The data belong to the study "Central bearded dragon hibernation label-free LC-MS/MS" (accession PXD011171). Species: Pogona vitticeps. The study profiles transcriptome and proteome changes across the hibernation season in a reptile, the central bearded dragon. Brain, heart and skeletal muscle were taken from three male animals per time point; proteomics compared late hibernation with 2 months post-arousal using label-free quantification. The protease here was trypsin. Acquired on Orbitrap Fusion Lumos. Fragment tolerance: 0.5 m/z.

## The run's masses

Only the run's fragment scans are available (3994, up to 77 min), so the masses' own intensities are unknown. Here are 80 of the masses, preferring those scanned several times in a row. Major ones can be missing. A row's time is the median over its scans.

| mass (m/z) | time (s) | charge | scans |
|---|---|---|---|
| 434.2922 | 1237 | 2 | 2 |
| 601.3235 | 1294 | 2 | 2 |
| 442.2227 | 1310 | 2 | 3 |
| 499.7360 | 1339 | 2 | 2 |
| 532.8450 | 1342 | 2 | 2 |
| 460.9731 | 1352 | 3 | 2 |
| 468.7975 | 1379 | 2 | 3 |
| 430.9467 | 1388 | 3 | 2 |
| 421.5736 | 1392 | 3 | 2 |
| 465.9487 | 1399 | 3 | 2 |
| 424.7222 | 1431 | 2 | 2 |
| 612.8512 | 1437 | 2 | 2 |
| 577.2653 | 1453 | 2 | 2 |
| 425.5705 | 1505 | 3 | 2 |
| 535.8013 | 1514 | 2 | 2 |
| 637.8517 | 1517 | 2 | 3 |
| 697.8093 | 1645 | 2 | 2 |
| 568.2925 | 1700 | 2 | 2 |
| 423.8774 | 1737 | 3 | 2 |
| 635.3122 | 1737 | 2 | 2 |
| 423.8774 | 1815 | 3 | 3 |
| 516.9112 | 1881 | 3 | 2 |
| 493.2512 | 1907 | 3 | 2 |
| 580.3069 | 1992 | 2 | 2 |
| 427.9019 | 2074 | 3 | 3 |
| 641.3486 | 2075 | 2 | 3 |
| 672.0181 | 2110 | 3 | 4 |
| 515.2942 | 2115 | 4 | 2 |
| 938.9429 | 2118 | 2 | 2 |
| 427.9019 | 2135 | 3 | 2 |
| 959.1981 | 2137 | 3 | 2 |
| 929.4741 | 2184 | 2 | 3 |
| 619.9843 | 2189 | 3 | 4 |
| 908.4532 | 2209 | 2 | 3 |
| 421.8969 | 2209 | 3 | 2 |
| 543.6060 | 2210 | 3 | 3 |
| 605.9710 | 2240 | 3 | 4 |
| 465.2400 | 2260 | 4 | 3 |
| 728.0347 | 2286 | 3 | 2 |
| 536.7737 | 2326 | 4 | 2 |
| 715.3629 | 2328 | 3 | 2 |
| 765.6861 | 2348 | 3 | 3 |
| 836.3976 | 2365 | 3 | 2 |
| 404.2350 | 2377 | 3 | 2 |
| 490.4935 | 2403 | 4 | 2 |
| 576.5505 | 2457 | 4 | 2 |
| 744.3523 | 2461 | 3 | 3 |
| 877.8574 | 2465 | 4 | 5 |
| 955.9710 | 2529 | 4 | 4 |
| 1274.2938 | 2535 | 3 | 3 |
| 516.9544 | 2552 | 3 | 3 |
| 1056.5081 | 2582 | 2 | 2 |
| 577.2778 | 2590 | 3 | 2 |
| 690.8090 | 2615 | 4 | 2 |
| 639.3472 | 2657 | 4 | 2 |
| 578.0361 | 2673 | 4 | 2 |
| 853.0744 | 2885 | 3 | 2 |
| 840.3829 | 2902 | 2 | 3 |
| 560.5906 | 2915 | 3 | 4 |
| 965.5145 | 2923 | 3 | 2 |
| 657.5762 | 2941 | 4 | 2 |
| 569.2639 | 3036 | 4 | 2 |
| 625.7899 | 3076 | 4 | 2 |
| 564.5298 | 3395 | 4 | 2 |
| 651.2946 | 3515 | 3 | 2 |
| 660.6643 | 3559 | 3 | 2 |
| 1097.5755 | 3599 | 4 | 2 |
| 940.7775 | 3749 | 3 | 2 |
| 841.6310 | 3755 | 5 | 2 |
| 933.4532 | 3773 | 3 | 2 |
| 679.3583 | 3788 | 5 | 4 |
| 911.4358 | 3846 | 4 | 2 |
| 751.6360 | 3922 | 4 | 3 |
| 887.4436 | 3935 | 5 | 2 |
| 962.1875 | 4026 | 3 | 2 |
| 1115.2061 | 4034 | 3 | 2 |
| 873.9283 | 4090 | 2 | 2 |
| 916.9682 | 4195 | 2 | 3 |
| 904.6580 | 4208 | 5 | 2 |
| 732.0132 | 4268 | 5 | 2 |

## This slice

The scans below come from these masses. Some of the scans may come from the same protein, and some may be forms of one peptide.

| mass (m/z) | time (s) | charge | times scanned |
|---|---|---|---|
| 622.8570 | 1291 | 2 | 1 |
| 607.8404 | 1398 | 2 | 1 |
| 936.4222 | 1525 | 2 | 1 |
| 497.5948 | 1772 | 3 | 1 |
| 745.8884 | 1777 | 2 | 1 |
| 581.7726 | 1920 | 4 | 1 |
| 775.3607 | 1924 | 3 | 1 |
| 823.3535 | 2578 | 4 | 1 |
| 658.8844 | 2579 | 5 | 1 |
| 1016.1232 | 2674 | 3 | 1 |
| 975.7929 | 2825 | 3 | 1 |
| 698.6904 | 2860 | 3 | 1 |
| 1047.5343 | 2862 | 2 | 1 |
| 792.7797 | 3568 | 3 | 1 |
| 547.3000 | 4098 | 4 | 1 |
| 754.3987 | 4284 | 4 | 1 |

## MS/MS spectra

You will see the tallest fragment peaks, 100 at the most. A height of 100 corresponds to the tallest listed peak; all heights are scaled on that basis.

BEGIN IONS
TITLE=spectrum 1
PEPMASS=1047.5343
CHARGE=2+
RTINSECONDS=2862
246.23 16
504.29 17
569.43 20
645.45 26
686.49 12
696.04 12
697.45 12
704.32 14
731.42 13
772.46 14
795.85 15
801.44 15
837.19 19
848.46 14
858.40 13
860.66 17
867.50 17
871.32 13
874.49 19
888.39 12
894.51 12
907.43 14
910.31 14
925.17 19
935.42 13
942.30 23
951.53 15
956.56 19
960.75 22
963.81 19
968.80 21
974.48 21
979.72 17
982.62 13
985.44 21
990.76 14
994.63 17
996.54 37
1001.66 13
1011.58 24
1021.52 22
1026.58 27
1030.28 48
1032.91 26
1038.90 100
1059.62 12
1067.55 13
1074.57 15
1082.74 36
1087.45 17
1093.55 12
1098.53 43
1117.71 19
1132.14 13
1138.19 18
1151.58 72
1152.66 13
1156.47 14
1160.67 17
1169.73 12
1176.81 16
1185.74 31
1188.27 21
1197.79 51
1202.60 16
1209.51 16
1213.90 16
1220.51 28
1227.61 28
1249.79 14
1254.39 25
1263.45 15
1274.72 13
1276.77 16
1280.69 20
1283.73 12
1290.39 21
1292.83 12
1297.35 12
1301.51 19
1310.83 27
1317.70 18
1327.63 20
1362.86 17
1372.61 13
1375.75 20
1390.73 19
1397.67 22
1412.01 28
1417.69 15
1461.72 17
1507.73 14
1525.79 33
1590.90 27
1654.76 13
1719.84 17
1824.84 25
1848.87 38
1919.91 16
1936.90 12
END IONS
Ranked matches:
1) LRGIEQAVESHAVAEEEAR [near certain]
Source protein: MICOS complex subunit MIC60 (IMMT, A0A6J0TVT4)
Matched peaks:
  246.23 y2
  504.29 y4
  569.43 b5
  696.04 b13++
  697.45 b6
  704.32 y6
  867.50 b8
  874.49 y8
  925.17 b17++
  996.54 b9
  1011.58 y9
  1038.90 precursor-H2O++
  1098.53 y10
  1202.60 b11-H2O
  1209.51 y11-H2O
  1220.51 b11
  1227.61 y11
  1274.72 b12-NH3
  1390.73 b13
  1397.67 y13
  1461.72 b14
  1507.73 y14-H2O
  1525.79 y14
  1590.90 b15
  1654.76 y15
  1719.84 b16
  1824.84 y17
  1848.87 b17
  1919.91 b18

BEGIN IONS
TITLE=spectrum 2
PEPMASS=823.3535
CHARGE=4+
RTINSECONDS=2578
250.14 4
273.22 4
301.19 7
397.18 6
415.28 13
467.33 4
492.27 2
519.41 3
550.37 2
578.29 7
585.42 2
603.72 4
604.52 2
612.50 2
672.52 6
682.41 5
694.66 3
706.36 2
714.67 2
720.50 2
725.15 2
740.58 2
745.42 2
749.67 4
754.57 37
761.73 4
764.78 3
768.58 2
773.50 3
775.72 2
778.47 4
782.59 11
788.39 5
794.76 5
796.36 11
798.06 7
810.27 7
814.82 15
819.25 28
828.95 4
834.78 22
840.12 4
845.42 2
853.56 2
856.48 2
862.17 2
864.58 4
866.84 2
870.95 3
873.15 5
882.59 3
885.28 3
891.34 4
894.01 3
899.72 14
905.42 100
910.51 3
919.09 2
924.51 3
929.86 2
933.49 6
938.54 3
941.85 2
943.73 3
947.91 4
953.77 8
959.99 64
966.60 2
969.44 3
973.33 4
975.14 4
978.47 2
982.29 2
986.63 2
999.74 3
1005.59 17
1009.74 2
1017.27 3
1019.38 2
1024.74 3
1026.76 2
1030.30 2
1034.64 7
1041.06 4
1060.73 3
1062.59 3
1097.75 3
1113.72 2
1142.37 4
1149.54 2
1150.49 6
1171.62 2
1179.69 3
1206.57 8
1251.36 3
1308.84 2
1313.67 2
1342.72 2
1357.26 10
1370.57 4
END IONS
Ranked matches:
1) NYHYPDGYGRPYEDGYHGSEHNYGSLSR [near certain]
Source protein: Catenin delta-1 isoform X1 (CTNND1, A0A6J0TII9)
Matched peaks:
  250.14 a2
  397.18 b3-H2O
  415.28 b3
  519.41 y5
  578.29 b4
  682.41 y6
  782.59 y14++
  796.36 y7
  819.25 precursor-H2O++++
  834.78 y22+++
  905.42 y24+++
  933.49 y8
  1005.59 y26+++
  1149.54 y10
  1357.26 y24++

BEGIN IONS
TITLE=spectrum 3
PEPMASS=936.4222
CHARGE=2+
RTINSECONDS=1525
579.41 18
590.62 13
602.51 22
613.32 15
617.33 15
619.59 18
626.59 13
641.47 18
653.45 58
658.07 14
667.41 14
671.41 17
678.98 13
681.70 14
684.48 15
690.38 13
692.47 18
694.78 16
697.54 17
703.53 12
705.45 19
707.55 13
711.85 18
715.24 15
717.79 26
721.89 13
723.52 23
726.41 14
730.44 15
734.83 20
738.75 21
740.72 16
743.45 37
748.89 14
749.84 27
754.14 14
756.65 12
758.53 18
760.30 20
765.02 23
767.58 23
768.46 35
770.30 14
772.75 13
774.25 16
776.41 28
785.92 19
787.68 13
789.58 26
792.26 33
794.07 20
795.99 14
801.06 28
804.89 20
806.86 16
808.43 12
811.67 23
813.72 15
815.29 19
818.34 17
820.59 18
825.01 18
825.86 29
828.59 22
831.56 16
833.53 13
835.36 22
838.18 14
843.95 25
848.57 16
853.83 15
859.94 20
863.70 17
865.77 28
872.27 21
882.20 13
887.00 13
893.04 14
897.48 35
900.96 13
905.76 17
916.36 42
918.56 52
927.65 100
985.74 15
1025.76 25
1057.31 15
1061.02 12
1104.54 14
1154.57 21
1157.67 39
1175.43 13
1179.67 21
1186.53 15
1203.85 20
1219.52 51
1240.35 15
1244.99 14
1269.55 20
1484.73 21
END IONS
Ranked matches:
1) AAEDSEDEKEDHKNVR [near certain]
Source protein: Nuclear ubiquitous casein and cyclin-dependent kinase substrate 1 isoform X1 (NUCKS1, A0A6J0U226)
Matched peaks:
  653.45 y5
  743.45 y12++
  768.46 y6
  801.06 y13++
  897.48 y7
  927.65 precursor-H2O++
  1104.54 b10
  1154.57 y9
  1219.52 b11
  1484.73 b13

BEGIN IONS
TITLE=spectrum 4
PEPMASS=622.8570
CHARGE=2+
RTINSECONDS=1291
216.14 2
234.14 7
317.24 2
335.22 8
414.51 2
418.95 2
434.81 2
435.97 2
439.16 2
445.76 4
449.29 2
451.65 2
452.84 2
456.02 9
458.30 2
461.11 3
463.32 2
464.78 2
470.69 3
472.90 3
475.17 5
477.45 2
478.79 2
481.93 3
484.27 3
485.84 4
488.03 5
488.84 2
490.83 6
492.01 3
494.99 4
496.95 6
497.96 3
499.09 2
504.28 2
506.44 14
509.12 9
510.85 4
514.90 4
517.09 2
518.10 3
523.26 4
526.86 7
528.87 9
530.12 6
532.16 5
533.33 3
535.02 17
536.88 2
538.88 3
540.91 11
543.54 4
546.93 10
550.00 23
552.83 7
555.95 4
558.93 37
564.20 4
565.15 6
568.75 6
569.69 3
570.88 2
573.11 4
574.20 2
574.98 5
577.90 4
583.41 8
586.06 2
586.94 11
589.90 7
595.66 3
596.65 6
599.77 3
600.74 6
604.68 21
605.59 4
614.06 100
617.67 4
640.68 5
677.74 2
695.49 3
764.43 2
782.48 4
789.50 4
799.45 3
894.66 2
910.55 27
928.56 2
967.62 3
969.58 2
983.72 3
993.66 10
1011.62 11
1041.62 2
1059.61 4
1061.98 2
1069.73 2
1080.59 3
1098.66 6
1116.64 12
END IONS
Ranked matches:
1) GKGGRPAASKTSK [very likely]
Source protein: Nuclear ubiquitous casein and cyclin-dependent kinase substrate 1 isoform X1 (NUCKS1, A0A6J0U226)
Matched peaks:
  216.14 y2-H2O
  234.14 y2
  335.22 y3
  456.02 b5 or b10++
  463.32 y4
  506.44 b11++
  540.91 b12-H2O++
  550.00 b12++ or y5
  614.06 precursor-H2O++
  695.49 b8
  764.43 b9-H2O
  782.48 b9
  789.50 y8
  910.55 b10
  928.56 y9-NH3
  993.66 b11-H2O
  1011.62 b11
  1041.62 y11-H2O
  1059.61 y11
  1080.59 b12-H2O
  1098.66 b12

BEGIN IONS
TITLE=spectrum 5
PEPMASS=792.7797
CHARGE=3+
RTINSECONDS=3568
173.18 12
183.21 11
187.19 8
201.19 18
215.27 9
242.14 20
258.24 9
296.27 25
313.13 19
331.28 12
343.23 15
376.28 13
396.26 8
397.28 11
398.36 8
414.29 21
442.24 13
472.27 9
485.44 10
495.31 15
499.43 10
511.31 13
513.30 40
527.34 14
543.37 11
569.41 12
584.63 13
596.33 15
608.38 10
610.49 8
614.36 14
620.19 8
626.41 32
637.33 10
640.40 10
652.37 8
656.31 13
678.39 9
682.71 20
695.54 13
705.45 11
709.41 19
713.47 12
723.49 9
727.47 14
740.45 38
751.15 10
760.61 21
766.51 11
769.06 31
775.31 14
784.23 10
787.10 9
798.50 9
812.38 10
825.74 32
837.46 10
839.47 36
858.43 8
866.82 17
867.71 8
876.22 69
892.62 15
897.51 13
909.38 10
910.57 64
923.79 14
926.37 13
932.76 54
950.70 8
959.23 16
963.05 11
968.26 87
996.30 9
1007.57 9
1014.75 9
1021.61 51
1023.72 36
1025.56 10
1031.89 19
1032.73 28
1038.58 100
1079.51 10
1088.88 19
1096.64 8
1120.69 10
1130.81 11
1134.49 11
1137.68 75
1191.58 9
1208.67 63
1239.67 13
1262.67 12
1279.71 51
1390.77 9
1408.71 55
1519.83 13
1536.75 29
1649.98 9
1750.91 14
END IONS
Ranked matches:
1) VTLQAITLQEAAVQAVNLHTQK [near certain]
Source protein: MICOS complex subunit MIC60 (IMMT, A0A6J0TVT4)
Matched peaks:
  173.18 a2
  183.21 b2-H2O
  201.19 b2
  296.27 b3-H2O
  376.28 y3
  414.29 a4
  442.24 b4
  495.31 b5-H2O or y4-H2O
  513.30 y4 or b5
  569.41 y10++
  608.38 b6-H2O or y5-H2O
  620.19 b12++
  626.41 y5 or b6
  640.40 y12++
  709.41 b7-H2O
  727.47 b7
  740.45 y6
  769.06 y14++
  787.10 precursor-H2O+++
  825.74 y15++
  839.47 y7
  876.22 y16++ or b17++
  910.57 y8
  932.76 y17++ or b18++
  959.23 y18-H2O++
  968.26 y18++
  1038.58 y9
  1088.88 y20++
  1137.68 y10
  1208.67 y11
  1239.67 b12
  1262.67 y12-NH3
  1279.71 y12
  1390.77 y13-H2O
  1408.71 y13
  1519.83 b15-H2O or y14-NH3
  1536.75 y14
  1649.98 y15
  1750.91 y16 or b17

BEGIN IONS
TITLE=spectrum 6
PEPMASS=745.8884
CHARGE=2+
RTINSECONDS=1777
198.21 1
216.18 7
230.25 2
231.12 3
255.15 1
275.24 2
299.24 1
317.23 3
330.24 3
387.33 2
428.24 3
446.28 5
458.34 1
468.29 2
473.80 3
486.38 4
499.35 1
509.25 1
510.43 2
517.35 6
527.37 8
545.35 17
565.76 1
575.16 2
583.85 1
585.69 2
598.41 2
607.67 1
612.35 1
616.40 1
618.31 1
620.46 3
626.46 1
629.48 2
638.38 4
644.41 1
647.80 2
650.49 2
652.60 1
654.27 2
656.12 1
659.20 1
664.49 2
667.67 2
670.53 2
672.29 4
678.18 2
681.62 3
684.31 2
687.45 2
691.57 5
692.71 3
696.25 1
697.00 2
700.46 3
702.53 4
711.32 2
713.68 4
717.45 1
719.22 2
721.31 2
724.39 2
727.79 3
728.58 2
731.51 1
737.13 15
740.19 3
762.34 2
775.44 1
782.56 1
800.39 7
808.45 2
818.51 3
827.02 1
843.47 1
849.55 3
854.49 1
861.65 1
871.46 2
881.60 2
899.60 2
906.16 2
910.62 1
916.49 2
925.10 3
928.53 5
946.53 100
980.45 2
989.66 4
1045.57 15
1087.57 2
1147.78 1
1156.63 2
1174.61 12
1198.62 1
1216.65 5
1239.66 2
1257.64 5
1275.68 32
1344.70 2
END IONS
Ranked matches:
1) SKTEVPSAASEEKK [near certain]
Source protein: MICOS complex subunit MIC60 (IMMT, A0A6J0TVT4)
Matched peaks:
  216.18 b2
  275.24 y2
  317.23 b3
  428.24 b4-H2O
  446.28 b4
  473.80 y9++
  517.35 a5
  527.37 b5-H2O
  545.35 b5
  620.46 y5
  638.38 y12++
  702.53 y13++
  737.13 precursor-H2O++
  800.39 b8
  849.55 y8
  871.46 b9
  928.53 y9-H2O
  946.53 y9
  1045.57 y10
  1156.63 y11-H2O
  1174.61 y11
  1216.65 b12
  1257.64 y12-H2O
  1275.68 y12
  1344.70 b13

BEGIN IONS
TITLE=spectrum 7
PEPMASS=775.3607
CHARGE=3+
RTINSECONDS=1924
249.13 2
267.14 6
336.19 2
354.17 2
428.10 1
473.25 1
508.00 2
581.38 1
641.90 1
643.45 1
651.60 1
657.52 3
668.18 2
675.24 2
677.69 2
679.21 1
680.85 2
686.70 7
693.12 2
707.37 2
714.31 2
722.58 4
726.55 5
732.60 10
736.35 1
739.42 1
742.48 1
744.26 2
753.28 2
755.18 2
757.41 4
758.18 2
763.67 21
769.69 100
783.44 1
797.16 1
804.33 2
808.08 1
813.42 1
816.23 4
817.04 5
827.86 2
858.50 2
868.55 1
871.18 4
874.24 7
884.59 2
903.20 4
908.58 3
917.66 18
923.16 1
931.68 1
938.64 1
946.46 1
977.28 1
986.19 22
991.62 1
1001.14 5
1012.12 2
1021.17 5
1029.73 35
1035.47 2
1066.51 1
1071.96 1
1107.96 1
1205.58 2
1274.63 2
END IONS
Ranked matches:
1) EHSHSDMSAAKERSPEEVAAR [very likely]
Source protein: MICOS complex subunit MIC60 (IMMT, A0A6J0TVT4)
Matched peaks:
  249.13 b2-H2O
  267.14 b2
  336.19 b3-H2O
  686.70 y19+++
  732.60 y20+++
  753.28 y7-H2O
  769.69 precursor-H2O+++
  874.24 y16++
  908.58 y17-H2O++
  917.66 y17++
  986.19 y18++
  1029.73 y19++

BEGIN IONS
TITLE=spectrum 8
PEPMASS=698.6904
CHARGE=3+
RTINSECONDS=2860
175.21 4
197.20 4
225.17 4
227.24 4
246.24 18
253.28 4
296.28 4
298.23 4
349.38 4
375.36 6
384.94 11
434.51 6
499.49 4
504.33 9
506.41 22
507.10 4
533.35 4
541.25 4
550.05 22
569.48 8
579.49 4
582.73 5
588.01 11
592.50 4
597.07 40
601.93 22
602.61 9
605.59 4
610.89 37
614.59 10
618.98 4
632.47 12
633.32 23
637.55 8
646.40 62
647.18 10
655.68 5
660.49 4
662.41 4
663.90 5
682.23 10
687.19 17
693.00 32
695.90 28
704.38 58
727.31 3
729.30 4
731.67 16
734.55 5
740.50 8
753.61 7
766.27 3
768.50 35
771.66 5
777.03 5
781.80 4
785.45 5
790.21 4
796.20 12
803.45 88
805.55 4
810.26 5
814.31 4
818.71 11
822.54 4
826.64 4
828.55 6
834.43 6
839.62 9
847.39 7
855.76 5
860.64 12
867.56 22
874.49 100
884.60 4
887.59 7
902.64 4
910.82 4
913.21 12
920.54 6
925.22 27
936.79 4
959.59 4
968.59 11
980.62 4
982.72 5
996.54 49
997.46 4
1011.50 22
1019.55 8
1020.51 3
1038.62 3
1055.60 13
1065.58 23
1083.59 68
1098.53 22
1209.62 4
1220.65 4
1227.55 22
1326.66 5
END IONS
Same neutral mass as scan 1, in a different charge state and at about the same time. Recurring here: that scan's b17++, y2, y4, y6, y8, y9, y10 and y11.
Ranked matches:
1) LRGIEQAVESHAVAEEEAR [near certain]
Source protein: MICOS complex subunit MIC60 (IMMT, A0A6J0TVT4)
Matched peaks:
  175.21 y1
  246.24 y2
  375.36 y3
  384.94 b7++
  504.33 y4
  506.41 y9++
  550.05 y10++
  569.48 b5
  601.93 b11-H2O++
  610.89 b11++
  614.59 y11++
  633.32 y5
  637.55 b12-H2O++
  646.40 b12++
  663.90 y12++
  693.00 precursor-H2O+++
  695.90 b13++
  704.38 y6
  731.67 b14++
  740.50 a7
  768.50 b7
  785.45 y7-H2O
  796.20 b15++
  803.45 y7
  860.64 b16++
  867.56 b8
  874.49 y8
  884.60 y16++
  913.21 y17++
  925.22 b17++
  996.54 b9
  997.46 b9 iso1
  1011.50 y9
  1065.58 b10-H2O
  1083.59 b10
  1098.53 y10
  1209.62 y11-H2O
  1220.65 b11
  1227.55 y11
  1326.66 y12

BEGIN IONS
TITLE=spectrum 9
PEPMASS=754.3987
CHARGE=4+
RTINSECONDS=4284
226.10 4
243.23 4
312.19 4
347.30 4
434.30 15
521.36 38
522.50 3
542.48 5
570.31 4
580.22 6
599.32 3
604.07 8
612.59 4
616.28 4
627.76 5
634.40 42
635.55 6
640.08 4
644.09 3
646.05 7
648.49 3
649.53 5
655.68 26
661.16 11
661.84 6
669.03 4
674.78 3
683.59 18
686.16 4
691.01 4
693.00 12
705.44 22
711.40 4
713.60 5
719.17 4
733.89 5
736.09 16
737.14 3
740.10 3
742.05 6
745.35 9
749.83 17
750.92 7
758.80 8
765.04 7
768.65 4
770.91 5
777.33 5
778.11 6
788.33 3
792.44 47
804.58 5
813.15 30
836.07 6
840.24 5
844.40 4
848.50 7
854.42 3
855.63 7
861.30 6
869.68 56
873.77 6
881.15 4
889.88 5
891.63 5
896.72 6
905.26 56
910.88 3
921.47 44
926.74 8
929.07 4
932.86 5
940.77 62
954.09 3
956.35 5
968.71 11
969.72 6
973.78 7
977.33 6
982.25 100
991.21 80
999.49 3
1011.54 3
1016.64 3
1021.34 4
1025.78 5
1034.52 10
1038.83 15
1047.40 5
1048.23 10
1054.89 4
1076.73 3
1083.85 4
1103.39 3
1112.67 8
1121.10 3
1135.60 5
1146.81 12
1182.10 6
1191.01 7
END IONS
Ranked matches:
1) LAQQEKEEQERIAALAATLESALSSTAR [near certain]
Source protein: MICOS complex subunit MIC60 (IMMT, A0A6J0TVT4)
Matched peaks:
  347.30 y3
  434.30 y4
  521.36 y5
  522.50 y5 iso1
  570.31 b5
  604.07 y12++ or b16+++
  634.40 y6
  635.55 y6 iso1
  661.16 b18+++
  705.44 y7
  792.44 y8
  813.15 b14++
  869.68 b15++
  905.26 b16++
  921.47 y9
  940.77 b17++
  982.25 b18-H2O++
  991.21 b18++
  1034.52 y10
  1038.83 b19-H2O++
  1135.60 y11
  1146.81 b21-H2O++

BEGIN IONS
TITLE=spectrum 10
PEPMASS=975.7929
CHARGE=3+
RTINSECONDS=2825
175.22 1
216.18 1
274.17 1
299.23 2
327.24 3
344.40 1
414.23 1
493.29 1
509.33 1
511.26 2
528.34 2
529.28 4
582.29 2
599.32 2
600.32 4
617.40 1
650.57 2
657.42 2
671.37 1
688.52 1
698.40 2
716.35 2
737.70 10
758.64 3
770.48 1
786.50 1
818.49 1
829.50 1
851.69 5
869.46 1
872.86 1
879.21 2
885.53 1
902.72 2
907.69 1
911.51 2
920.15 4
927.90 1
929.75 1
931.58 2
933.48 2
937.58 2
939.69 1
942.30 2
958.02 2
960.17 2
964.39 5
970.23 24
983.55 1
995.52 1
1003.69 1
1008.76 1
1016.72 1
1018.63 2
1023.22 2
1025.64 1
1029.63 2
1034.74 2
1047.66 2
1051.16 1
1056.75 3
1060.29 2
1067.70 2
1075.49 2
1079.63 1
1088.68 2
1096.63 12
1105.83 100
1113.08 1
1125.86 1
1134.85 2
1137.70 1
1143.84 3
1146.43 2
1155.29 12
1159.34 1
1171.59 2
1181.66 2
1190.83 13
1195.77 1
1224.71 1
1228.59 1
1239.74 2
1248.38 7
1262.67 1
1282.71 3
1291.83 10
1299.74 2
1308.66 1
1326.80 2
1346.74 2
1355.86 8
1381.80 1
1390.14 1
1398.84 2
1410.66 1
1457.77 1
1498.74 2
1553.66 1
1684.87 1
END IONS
Ranked matches:
1) QSGASDAVPC(+57.02)NHWSEGGRGSVELAQAVR [near certain]
Source protein: formate--tetrahydrofolate ligase (MTHFD1L, A0ABM5G166)
Matched peaks:
  529.28 b6-NH3
  600.32 b7-NH3
  650.57 y13++
  698.40 b8-H2O
  737.70 y20+++
  758.64 y15++
  851.69 y16++
  920.15 y17++
  970.23 precursor-H2O+++
  1029.63 y10
  1096.63 y20-H2O++
  1105.83 y20++
  1155.29 y21++
  1181.66 y22-H2O++
  1190.83 y22++
  1248.38 y23++
  1291.83 y24++
  1299.74 y13
  1326.80 b26++
  1355.86 y26++

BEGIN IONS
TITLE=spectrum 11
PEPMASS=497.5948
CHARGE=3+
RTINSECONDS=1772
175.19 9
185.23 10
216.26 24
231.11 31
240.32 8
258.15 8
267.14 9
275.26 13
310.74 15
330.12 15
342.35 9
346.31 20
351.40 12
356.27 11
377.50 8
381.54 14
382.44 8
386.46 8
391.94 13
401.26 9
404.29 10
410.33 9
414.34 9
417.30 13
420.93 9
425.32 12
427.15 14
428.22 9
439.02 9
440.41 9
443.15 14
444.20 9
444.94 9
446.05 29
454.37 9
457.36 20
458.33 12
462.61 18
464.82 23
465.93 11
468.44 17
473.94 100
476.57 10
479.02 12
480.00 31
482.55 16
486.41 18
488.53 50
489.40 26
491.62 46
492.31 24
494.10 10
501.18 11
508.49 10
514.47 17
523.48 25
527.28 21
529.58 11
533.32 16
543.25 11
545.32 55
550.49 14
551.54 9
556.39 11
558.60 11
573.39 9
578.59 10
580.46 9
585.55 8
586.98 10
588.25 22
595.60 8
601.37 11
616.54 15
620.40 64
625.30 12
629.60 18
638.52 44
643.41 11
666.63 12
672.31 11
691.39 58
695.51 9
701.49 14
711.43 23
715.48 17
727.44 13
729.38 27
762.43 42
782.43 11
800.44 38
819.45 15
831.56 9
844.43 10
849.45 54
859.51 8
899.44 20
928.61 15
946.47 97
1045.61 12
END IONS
Same neutral mass as scan 6, in a different charge state and at about the same time. The peaks in common include that scan's b8, y2, y5, y8, y9, y9++, y10 and y12++.
Ranked matches:
1) SKTEVPSAASEEKK [near certain]
Source protein: MICOS complex subunit MIC60 (IMMT, A0A6J0TVT4)
Matched peaks:
  216.26 b2
  275.26 y2
  404.29 y3
  425.32 y8++
  473.94 y9++
  480.00 b10++
  491.62 precursor-H2O+++
  523.48 y10++
  527.28 b5-H2O
  533.32 y4
  545.32 b5
  620.40 y5
  625.30 b6-NH3
  638.52 y12++
  691.39 y6
  729.38 b7
  762.43 y7
  800.44 b8
  849.45 y8
  946.47 y9
  1045.61 y10

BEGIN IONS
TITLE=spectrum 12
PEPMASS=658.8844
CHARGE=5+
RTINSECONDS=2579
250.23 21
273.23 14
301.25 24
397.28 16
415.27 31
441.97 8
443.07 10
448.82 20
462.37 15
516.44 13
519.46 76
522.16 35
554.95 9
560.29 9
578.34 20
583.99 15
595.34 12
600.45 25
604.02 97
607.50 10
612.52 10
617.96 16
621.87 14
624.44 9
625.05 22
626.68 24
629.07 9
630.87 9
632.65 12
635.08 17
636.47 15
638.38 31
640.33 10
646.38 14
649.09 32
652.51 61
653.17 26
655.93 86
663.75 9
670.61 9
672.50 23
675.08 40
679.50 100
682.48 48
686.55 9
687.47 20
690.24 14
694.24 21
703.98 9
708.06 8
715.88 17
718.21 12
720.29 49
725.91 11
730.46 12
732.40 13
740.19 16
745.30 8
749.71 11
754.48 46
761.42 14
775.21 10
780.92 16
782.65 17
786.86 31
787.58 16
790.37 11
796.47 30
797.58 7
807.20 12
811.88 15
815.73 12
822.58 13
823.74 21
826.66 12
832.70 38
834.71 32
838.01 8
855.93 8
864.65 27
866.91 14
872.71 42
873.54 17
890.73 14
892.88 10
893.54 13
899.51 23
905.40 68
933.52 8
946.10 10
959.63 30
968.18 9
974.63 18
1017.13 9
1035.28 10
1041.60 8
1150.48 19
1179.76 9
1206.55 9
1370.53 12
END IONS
The same neutral mass as scan 2, in a different charge state and at about the same time. Recurring here: that scan's b4, y5, y6, y7, y8, y14++, y22+++ and y24+++.
Ranked matches:
1) NYHYPDGYGRPYEDGYHGSEHNYGSLSR [near certain]
Source protein: Catenin delta-1 isoform X1 (CTNND1, A0A6J0TII9)
Matched peaks:
  250.23 a2
  397.28 b3-H2O
  415.27 b3
  462.37 y4
  519.46 y5
  522.16 y14+++
  560.29 b4-H2O or y15+++
  578.34 b4
  612.52 b10++
  672.50 y12++
  682.48 y6
  782.65 y14++
  786.86 b20+++
  790.37 b6
  796.47 y7
  797.58 y7 iso1
  807.20 b13++
  832.70 b21+++
  834.71 y22+++
  864.65 b14++
  892.88 b15++
  905.40 y24+++
  933.52 y8
  959.63 y25+++
  974.63 b16++
  1179.76 b20++
  1206.55 y11

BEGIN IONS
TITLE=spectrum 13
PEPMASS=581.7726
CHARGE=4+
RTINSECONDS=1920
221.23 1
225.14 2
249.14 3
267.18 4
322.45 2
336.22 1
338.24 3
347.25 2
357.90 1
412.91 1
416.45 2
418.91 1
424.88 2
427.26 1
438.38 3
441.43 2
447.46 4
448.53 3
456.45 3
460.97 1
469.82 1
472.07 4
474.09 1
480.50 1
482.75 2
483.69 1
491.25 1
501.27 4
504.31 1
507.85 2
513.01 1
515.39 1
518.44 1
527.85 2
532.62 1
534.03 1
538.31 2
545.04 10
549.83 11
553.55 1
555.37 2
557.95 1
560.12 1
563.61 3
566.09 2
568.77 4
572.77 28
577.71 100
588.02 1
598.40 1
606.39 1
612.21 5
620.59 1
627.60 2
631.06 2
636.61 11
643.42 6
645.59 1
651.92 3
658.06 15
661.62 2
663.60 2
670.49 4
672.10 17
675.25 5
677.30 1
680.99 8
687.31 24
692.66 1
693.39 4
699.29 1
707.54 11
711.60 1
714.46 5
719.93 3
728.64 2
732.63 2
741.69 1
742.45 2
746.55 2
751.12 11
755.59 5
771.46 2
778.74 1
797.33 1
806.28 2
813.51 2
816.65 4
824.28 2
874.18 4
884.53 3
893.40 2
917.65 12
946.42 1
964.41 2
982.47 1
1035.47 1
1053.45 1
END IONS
Same neutral mass as scan 7, at another charge and at about the same time. Recurring here: scan 7's b2, y16++ and y17++.
Ranked matches:
1) EHSHSDMSAAKERSPEEVAAR [near certain]
Source protein: MICOS complex subunit MIC60 (IMMT, A0A6J0TVT4)
Matched peaks:
  249.14 b2-H2O
  267.18 b2
  416.45 y4
  572.77 y10++
  577.71 precursor-H2O++++
  636.61 y11++
  658.06 y18+++
  672.10 y12++
  675.25 b6-H2O
  693.39 b6
  707.54 y13++
  751.12 y14++
  816.65 y15++
  874.18 y16++
  917.65 y17++

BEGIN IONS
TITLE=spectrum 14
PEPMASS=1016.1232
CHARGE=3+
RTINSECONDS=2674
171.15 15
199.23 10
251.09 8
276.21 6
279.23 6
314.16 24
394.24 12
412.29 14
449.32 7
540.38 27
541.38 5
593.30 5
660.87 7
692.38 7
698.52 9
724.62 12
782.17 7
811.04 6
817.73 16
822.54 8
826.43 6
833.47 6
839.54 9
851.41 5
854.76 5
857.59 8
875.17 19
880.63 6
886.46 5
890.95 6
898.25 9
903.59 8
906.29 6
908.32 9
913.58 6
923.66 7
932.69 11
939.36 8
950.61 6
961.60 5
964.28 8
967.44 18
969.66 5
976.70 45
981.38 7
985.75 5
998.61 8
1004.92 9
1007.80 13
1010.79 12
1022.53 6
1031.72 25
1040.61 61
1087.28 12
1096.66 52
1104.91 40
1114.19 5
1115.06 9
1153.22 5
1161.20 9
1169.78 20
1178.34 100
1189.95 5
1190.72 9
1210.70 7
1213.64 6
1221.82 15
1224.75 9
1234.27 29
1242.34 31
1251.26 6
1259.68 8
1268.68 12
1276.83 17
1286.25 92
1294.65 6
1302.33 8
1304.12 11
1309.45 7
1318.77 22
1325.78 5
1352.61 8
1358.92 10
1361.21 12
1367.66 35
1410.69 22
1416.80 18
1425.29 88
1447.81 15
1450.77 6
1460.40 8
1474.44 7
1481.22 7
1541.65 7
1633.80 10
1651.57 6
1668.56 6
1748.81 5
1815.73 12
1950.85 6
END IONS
Ranked matches:
1) VVDYSQFQESDDADEEYGRDSAPPAKK [near certain]
Source protein: Nuclear ubiquitous casein and cyclin-dependent kinase substrate 1 isoform X1 (NUCKS1, A0A6J0U226)
Matched peaks:
  171.15 a2
  199.23 b2
  314.16 b3
  449.32 a4
  540.38 y5
  541.38 y5 iso1
  692.38 b6
  698.52 y7
  724.62 y13++
  782.17 y14++
  817.73 y15++
  822.54 b7-NH3 or y22-H2O+++
  839.54 b7
  857.59 y23+++
  875.17 y16++
  923.66 y17-H2O++
  932.69 y17++
  967.44 b8
  969.66 y9
  1031.72 y19-H2O++
  1040.61 y19++
  1096.66 b9
  1104.91 y20++
  1178.34 y21++
  1242.34 y22++
  1276.83 y23-H2O++
  1318.77 y12
  1447.81 y13
  1450.77 b26++
  1474.44 y26++
  1633.80 y15
  1748.81 y16
  1950.85 y18

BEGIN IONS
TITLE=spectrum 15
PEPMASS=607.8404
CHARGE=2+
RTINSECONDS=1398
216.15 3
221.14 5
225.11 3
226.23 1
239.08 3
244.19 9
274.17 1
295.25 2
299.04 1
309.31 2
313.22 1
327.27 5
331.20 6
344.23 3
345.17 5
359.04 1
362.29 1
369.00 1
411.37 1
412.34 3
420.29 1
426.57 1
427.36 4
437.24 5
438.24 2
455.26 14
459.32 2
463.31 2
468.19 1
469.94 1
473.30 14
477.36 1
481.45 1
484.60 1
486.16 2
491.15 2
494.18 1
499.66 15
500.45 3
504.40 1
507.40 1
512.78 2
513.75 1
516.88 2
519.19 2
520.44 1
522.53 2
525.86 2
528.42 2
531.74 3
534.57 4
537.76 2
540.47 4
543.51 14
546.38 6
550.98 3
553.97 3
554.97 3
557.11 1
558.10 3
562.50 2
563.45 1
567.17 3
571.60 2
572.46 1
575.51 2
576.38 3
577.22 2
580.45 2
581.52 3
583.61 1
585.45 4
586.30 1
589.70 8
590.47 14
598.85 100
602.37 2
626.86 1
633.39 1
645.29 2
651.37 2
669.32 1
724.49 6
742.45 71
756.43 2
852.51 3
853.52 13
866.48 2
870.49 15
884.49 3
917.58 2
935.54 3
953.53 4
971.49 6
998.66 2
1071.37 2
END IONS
Ranked matches:
1) ESKQPVSKSPK [near certain]
Source protein: MICOS complex subunit MIC60 (IMMT, A0A6J0TVT4)
Matched peaks:
  244.19 y2
  327.27 b3-H2O
  331.20 y3
  345.17 b3
  455.26 b4-H2O
  473.30 b4
  499.66 y9++
  528.42 y5-H2O
  543.51 y10++
  546.38 y5
  598.85 precursor-H2O++
  651.37 b6-H2O
  724.49 y7-H2O
  742.45 y7
  852.51 y8-H2O
  853.52 y8-NH3
  870.49 y8
  884.49 b8
  953.53 b9-H2O
  971.49 b9
  998.66 y9

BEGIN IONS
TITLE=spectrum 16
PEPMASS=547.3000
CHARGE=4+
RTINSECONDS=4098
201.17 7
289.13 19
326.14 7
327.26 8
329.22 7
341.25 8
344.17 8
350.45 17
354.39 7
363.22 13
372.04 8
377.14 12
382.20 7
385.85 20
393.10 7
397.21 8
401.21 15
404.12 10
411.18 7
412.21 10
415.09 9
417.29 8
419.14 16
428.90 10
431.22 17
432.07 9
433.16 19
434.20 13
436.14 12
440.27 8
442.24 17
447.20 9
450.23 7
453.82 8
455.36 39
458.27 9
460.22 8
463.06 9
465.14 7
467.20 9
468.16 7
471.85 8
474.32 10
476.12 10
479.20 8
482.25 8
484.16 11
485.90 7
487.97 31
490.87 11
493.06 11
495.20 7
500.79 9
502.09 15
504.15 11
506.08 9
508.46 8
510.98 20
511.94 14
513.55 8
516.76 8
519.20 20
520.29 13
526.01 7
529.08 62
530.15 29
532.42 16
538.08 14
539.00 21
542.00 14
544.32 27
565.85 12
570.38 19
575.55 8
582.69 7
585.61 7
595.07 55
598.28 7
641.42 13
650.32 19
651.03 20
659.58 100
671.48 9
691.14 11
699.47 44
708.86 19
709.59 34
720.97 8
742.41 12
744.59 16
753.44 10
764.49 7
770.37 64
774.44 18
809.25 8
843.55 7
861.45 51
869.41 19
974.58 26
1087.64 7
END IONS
Ranked matches:
1) DGRLQEAVETLLSLEKQTR [near certain]
Source protein: 26S proteasome non-ATPase regulatory subunit 12 (PSMD12, A0A6J0SNH1)
Matched peaks:
  329.22 b3
  385.85 b7++
  404.12 y3
  442.24 b4
  487.97 y8++
  532.42 y4
  544.32 y9++
  570.38 b5
  595.07 y10++
  659.58 y11++
  699.47 b6
  708.86 y12++
  742.41 a7
  744.59 y13++
  770.37 b7
  774.44 y6
  843.55 y7-H2O
  861.45 y7
  869.41 b8
  974.58 y8
  1087.64 y9

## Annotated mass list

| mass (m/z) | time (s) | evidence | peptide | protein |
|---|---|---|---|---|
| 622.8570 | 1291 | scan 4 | GKGGRPAASKTSK | NUCKS1 |
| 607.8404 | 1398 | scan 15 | ESKQPVSKSPK | IMMT |
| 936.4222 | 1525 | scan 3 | AAEDSEDEKEDHKNVR | NUCKS1 |
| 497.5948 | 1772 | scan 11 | SKTEVPSAASEEKK | IMMT |
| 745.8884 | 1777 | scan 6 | SKTEVPSAASEEKK | IMMT |
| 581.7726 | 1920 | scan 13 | EHSHSDMSAAKERSPEEVAAR | IMMT |
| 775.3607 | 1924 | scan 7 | EHSHSDMSAAKERSPEEVAAR | IMMT |
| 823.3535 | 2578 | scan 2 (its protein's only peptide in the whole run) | NYHYPDGYGRPYEDGYHGSEHNYGSLSR | CTNND1 (rests on one peptide) |
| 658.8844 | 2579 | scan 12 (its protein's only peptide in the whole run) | NYHYPDGYGRPYEDGYHGSEHNYGSLSR | CTNND1 (rests on one peptide) |
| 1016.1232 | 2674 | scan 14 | VVDYSQFQESDDADEEYGRDSAPPAKK | NUCKS1 |
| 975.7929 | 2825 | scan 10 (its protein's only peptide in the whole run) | QSGASDAVPC(+57.02)NHWSEGGRGSVELAQAVR | MTHFD1L (rests on one peptide) |
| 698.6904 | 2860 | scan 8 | LRGIEQAVESHAVAEEEAR | IMMT |
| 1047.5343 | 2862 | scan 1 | LRGIEQAVESHAVAEEEAR | IMMT |
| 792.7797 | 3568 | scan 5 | VTLQAITLQEAAVQAVNLHTQK | IMMT |
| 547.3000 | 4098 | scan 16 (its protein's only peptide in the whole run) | DGRLQEAVETLLSLEKQTR | PSMD12 (rests on one peptide) |
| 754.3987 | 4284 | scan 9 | LAQQEKEEQERIAALAATLESALSSTAR | IMMT |

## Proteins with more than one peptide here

- Scans 1, 5, 6, 7, 8, 9, 11, 13 and 15: 6 peptides of MICOS complex subunit MIC60 (IMMT, A0A6J0TVT4). These scans cover residues 118-142, 181-251 and 542-560 of its 752 residues.
- Scans 3, 4 and 14: 3 peptides of Nuclear ubiquitous casein and cyclin-dependent kinase substrate 1 isoform X1 (NUCKS1, A0A6J0U226). These scans cover residues 10-36, 124-139 and 236-248 of its 292 residues.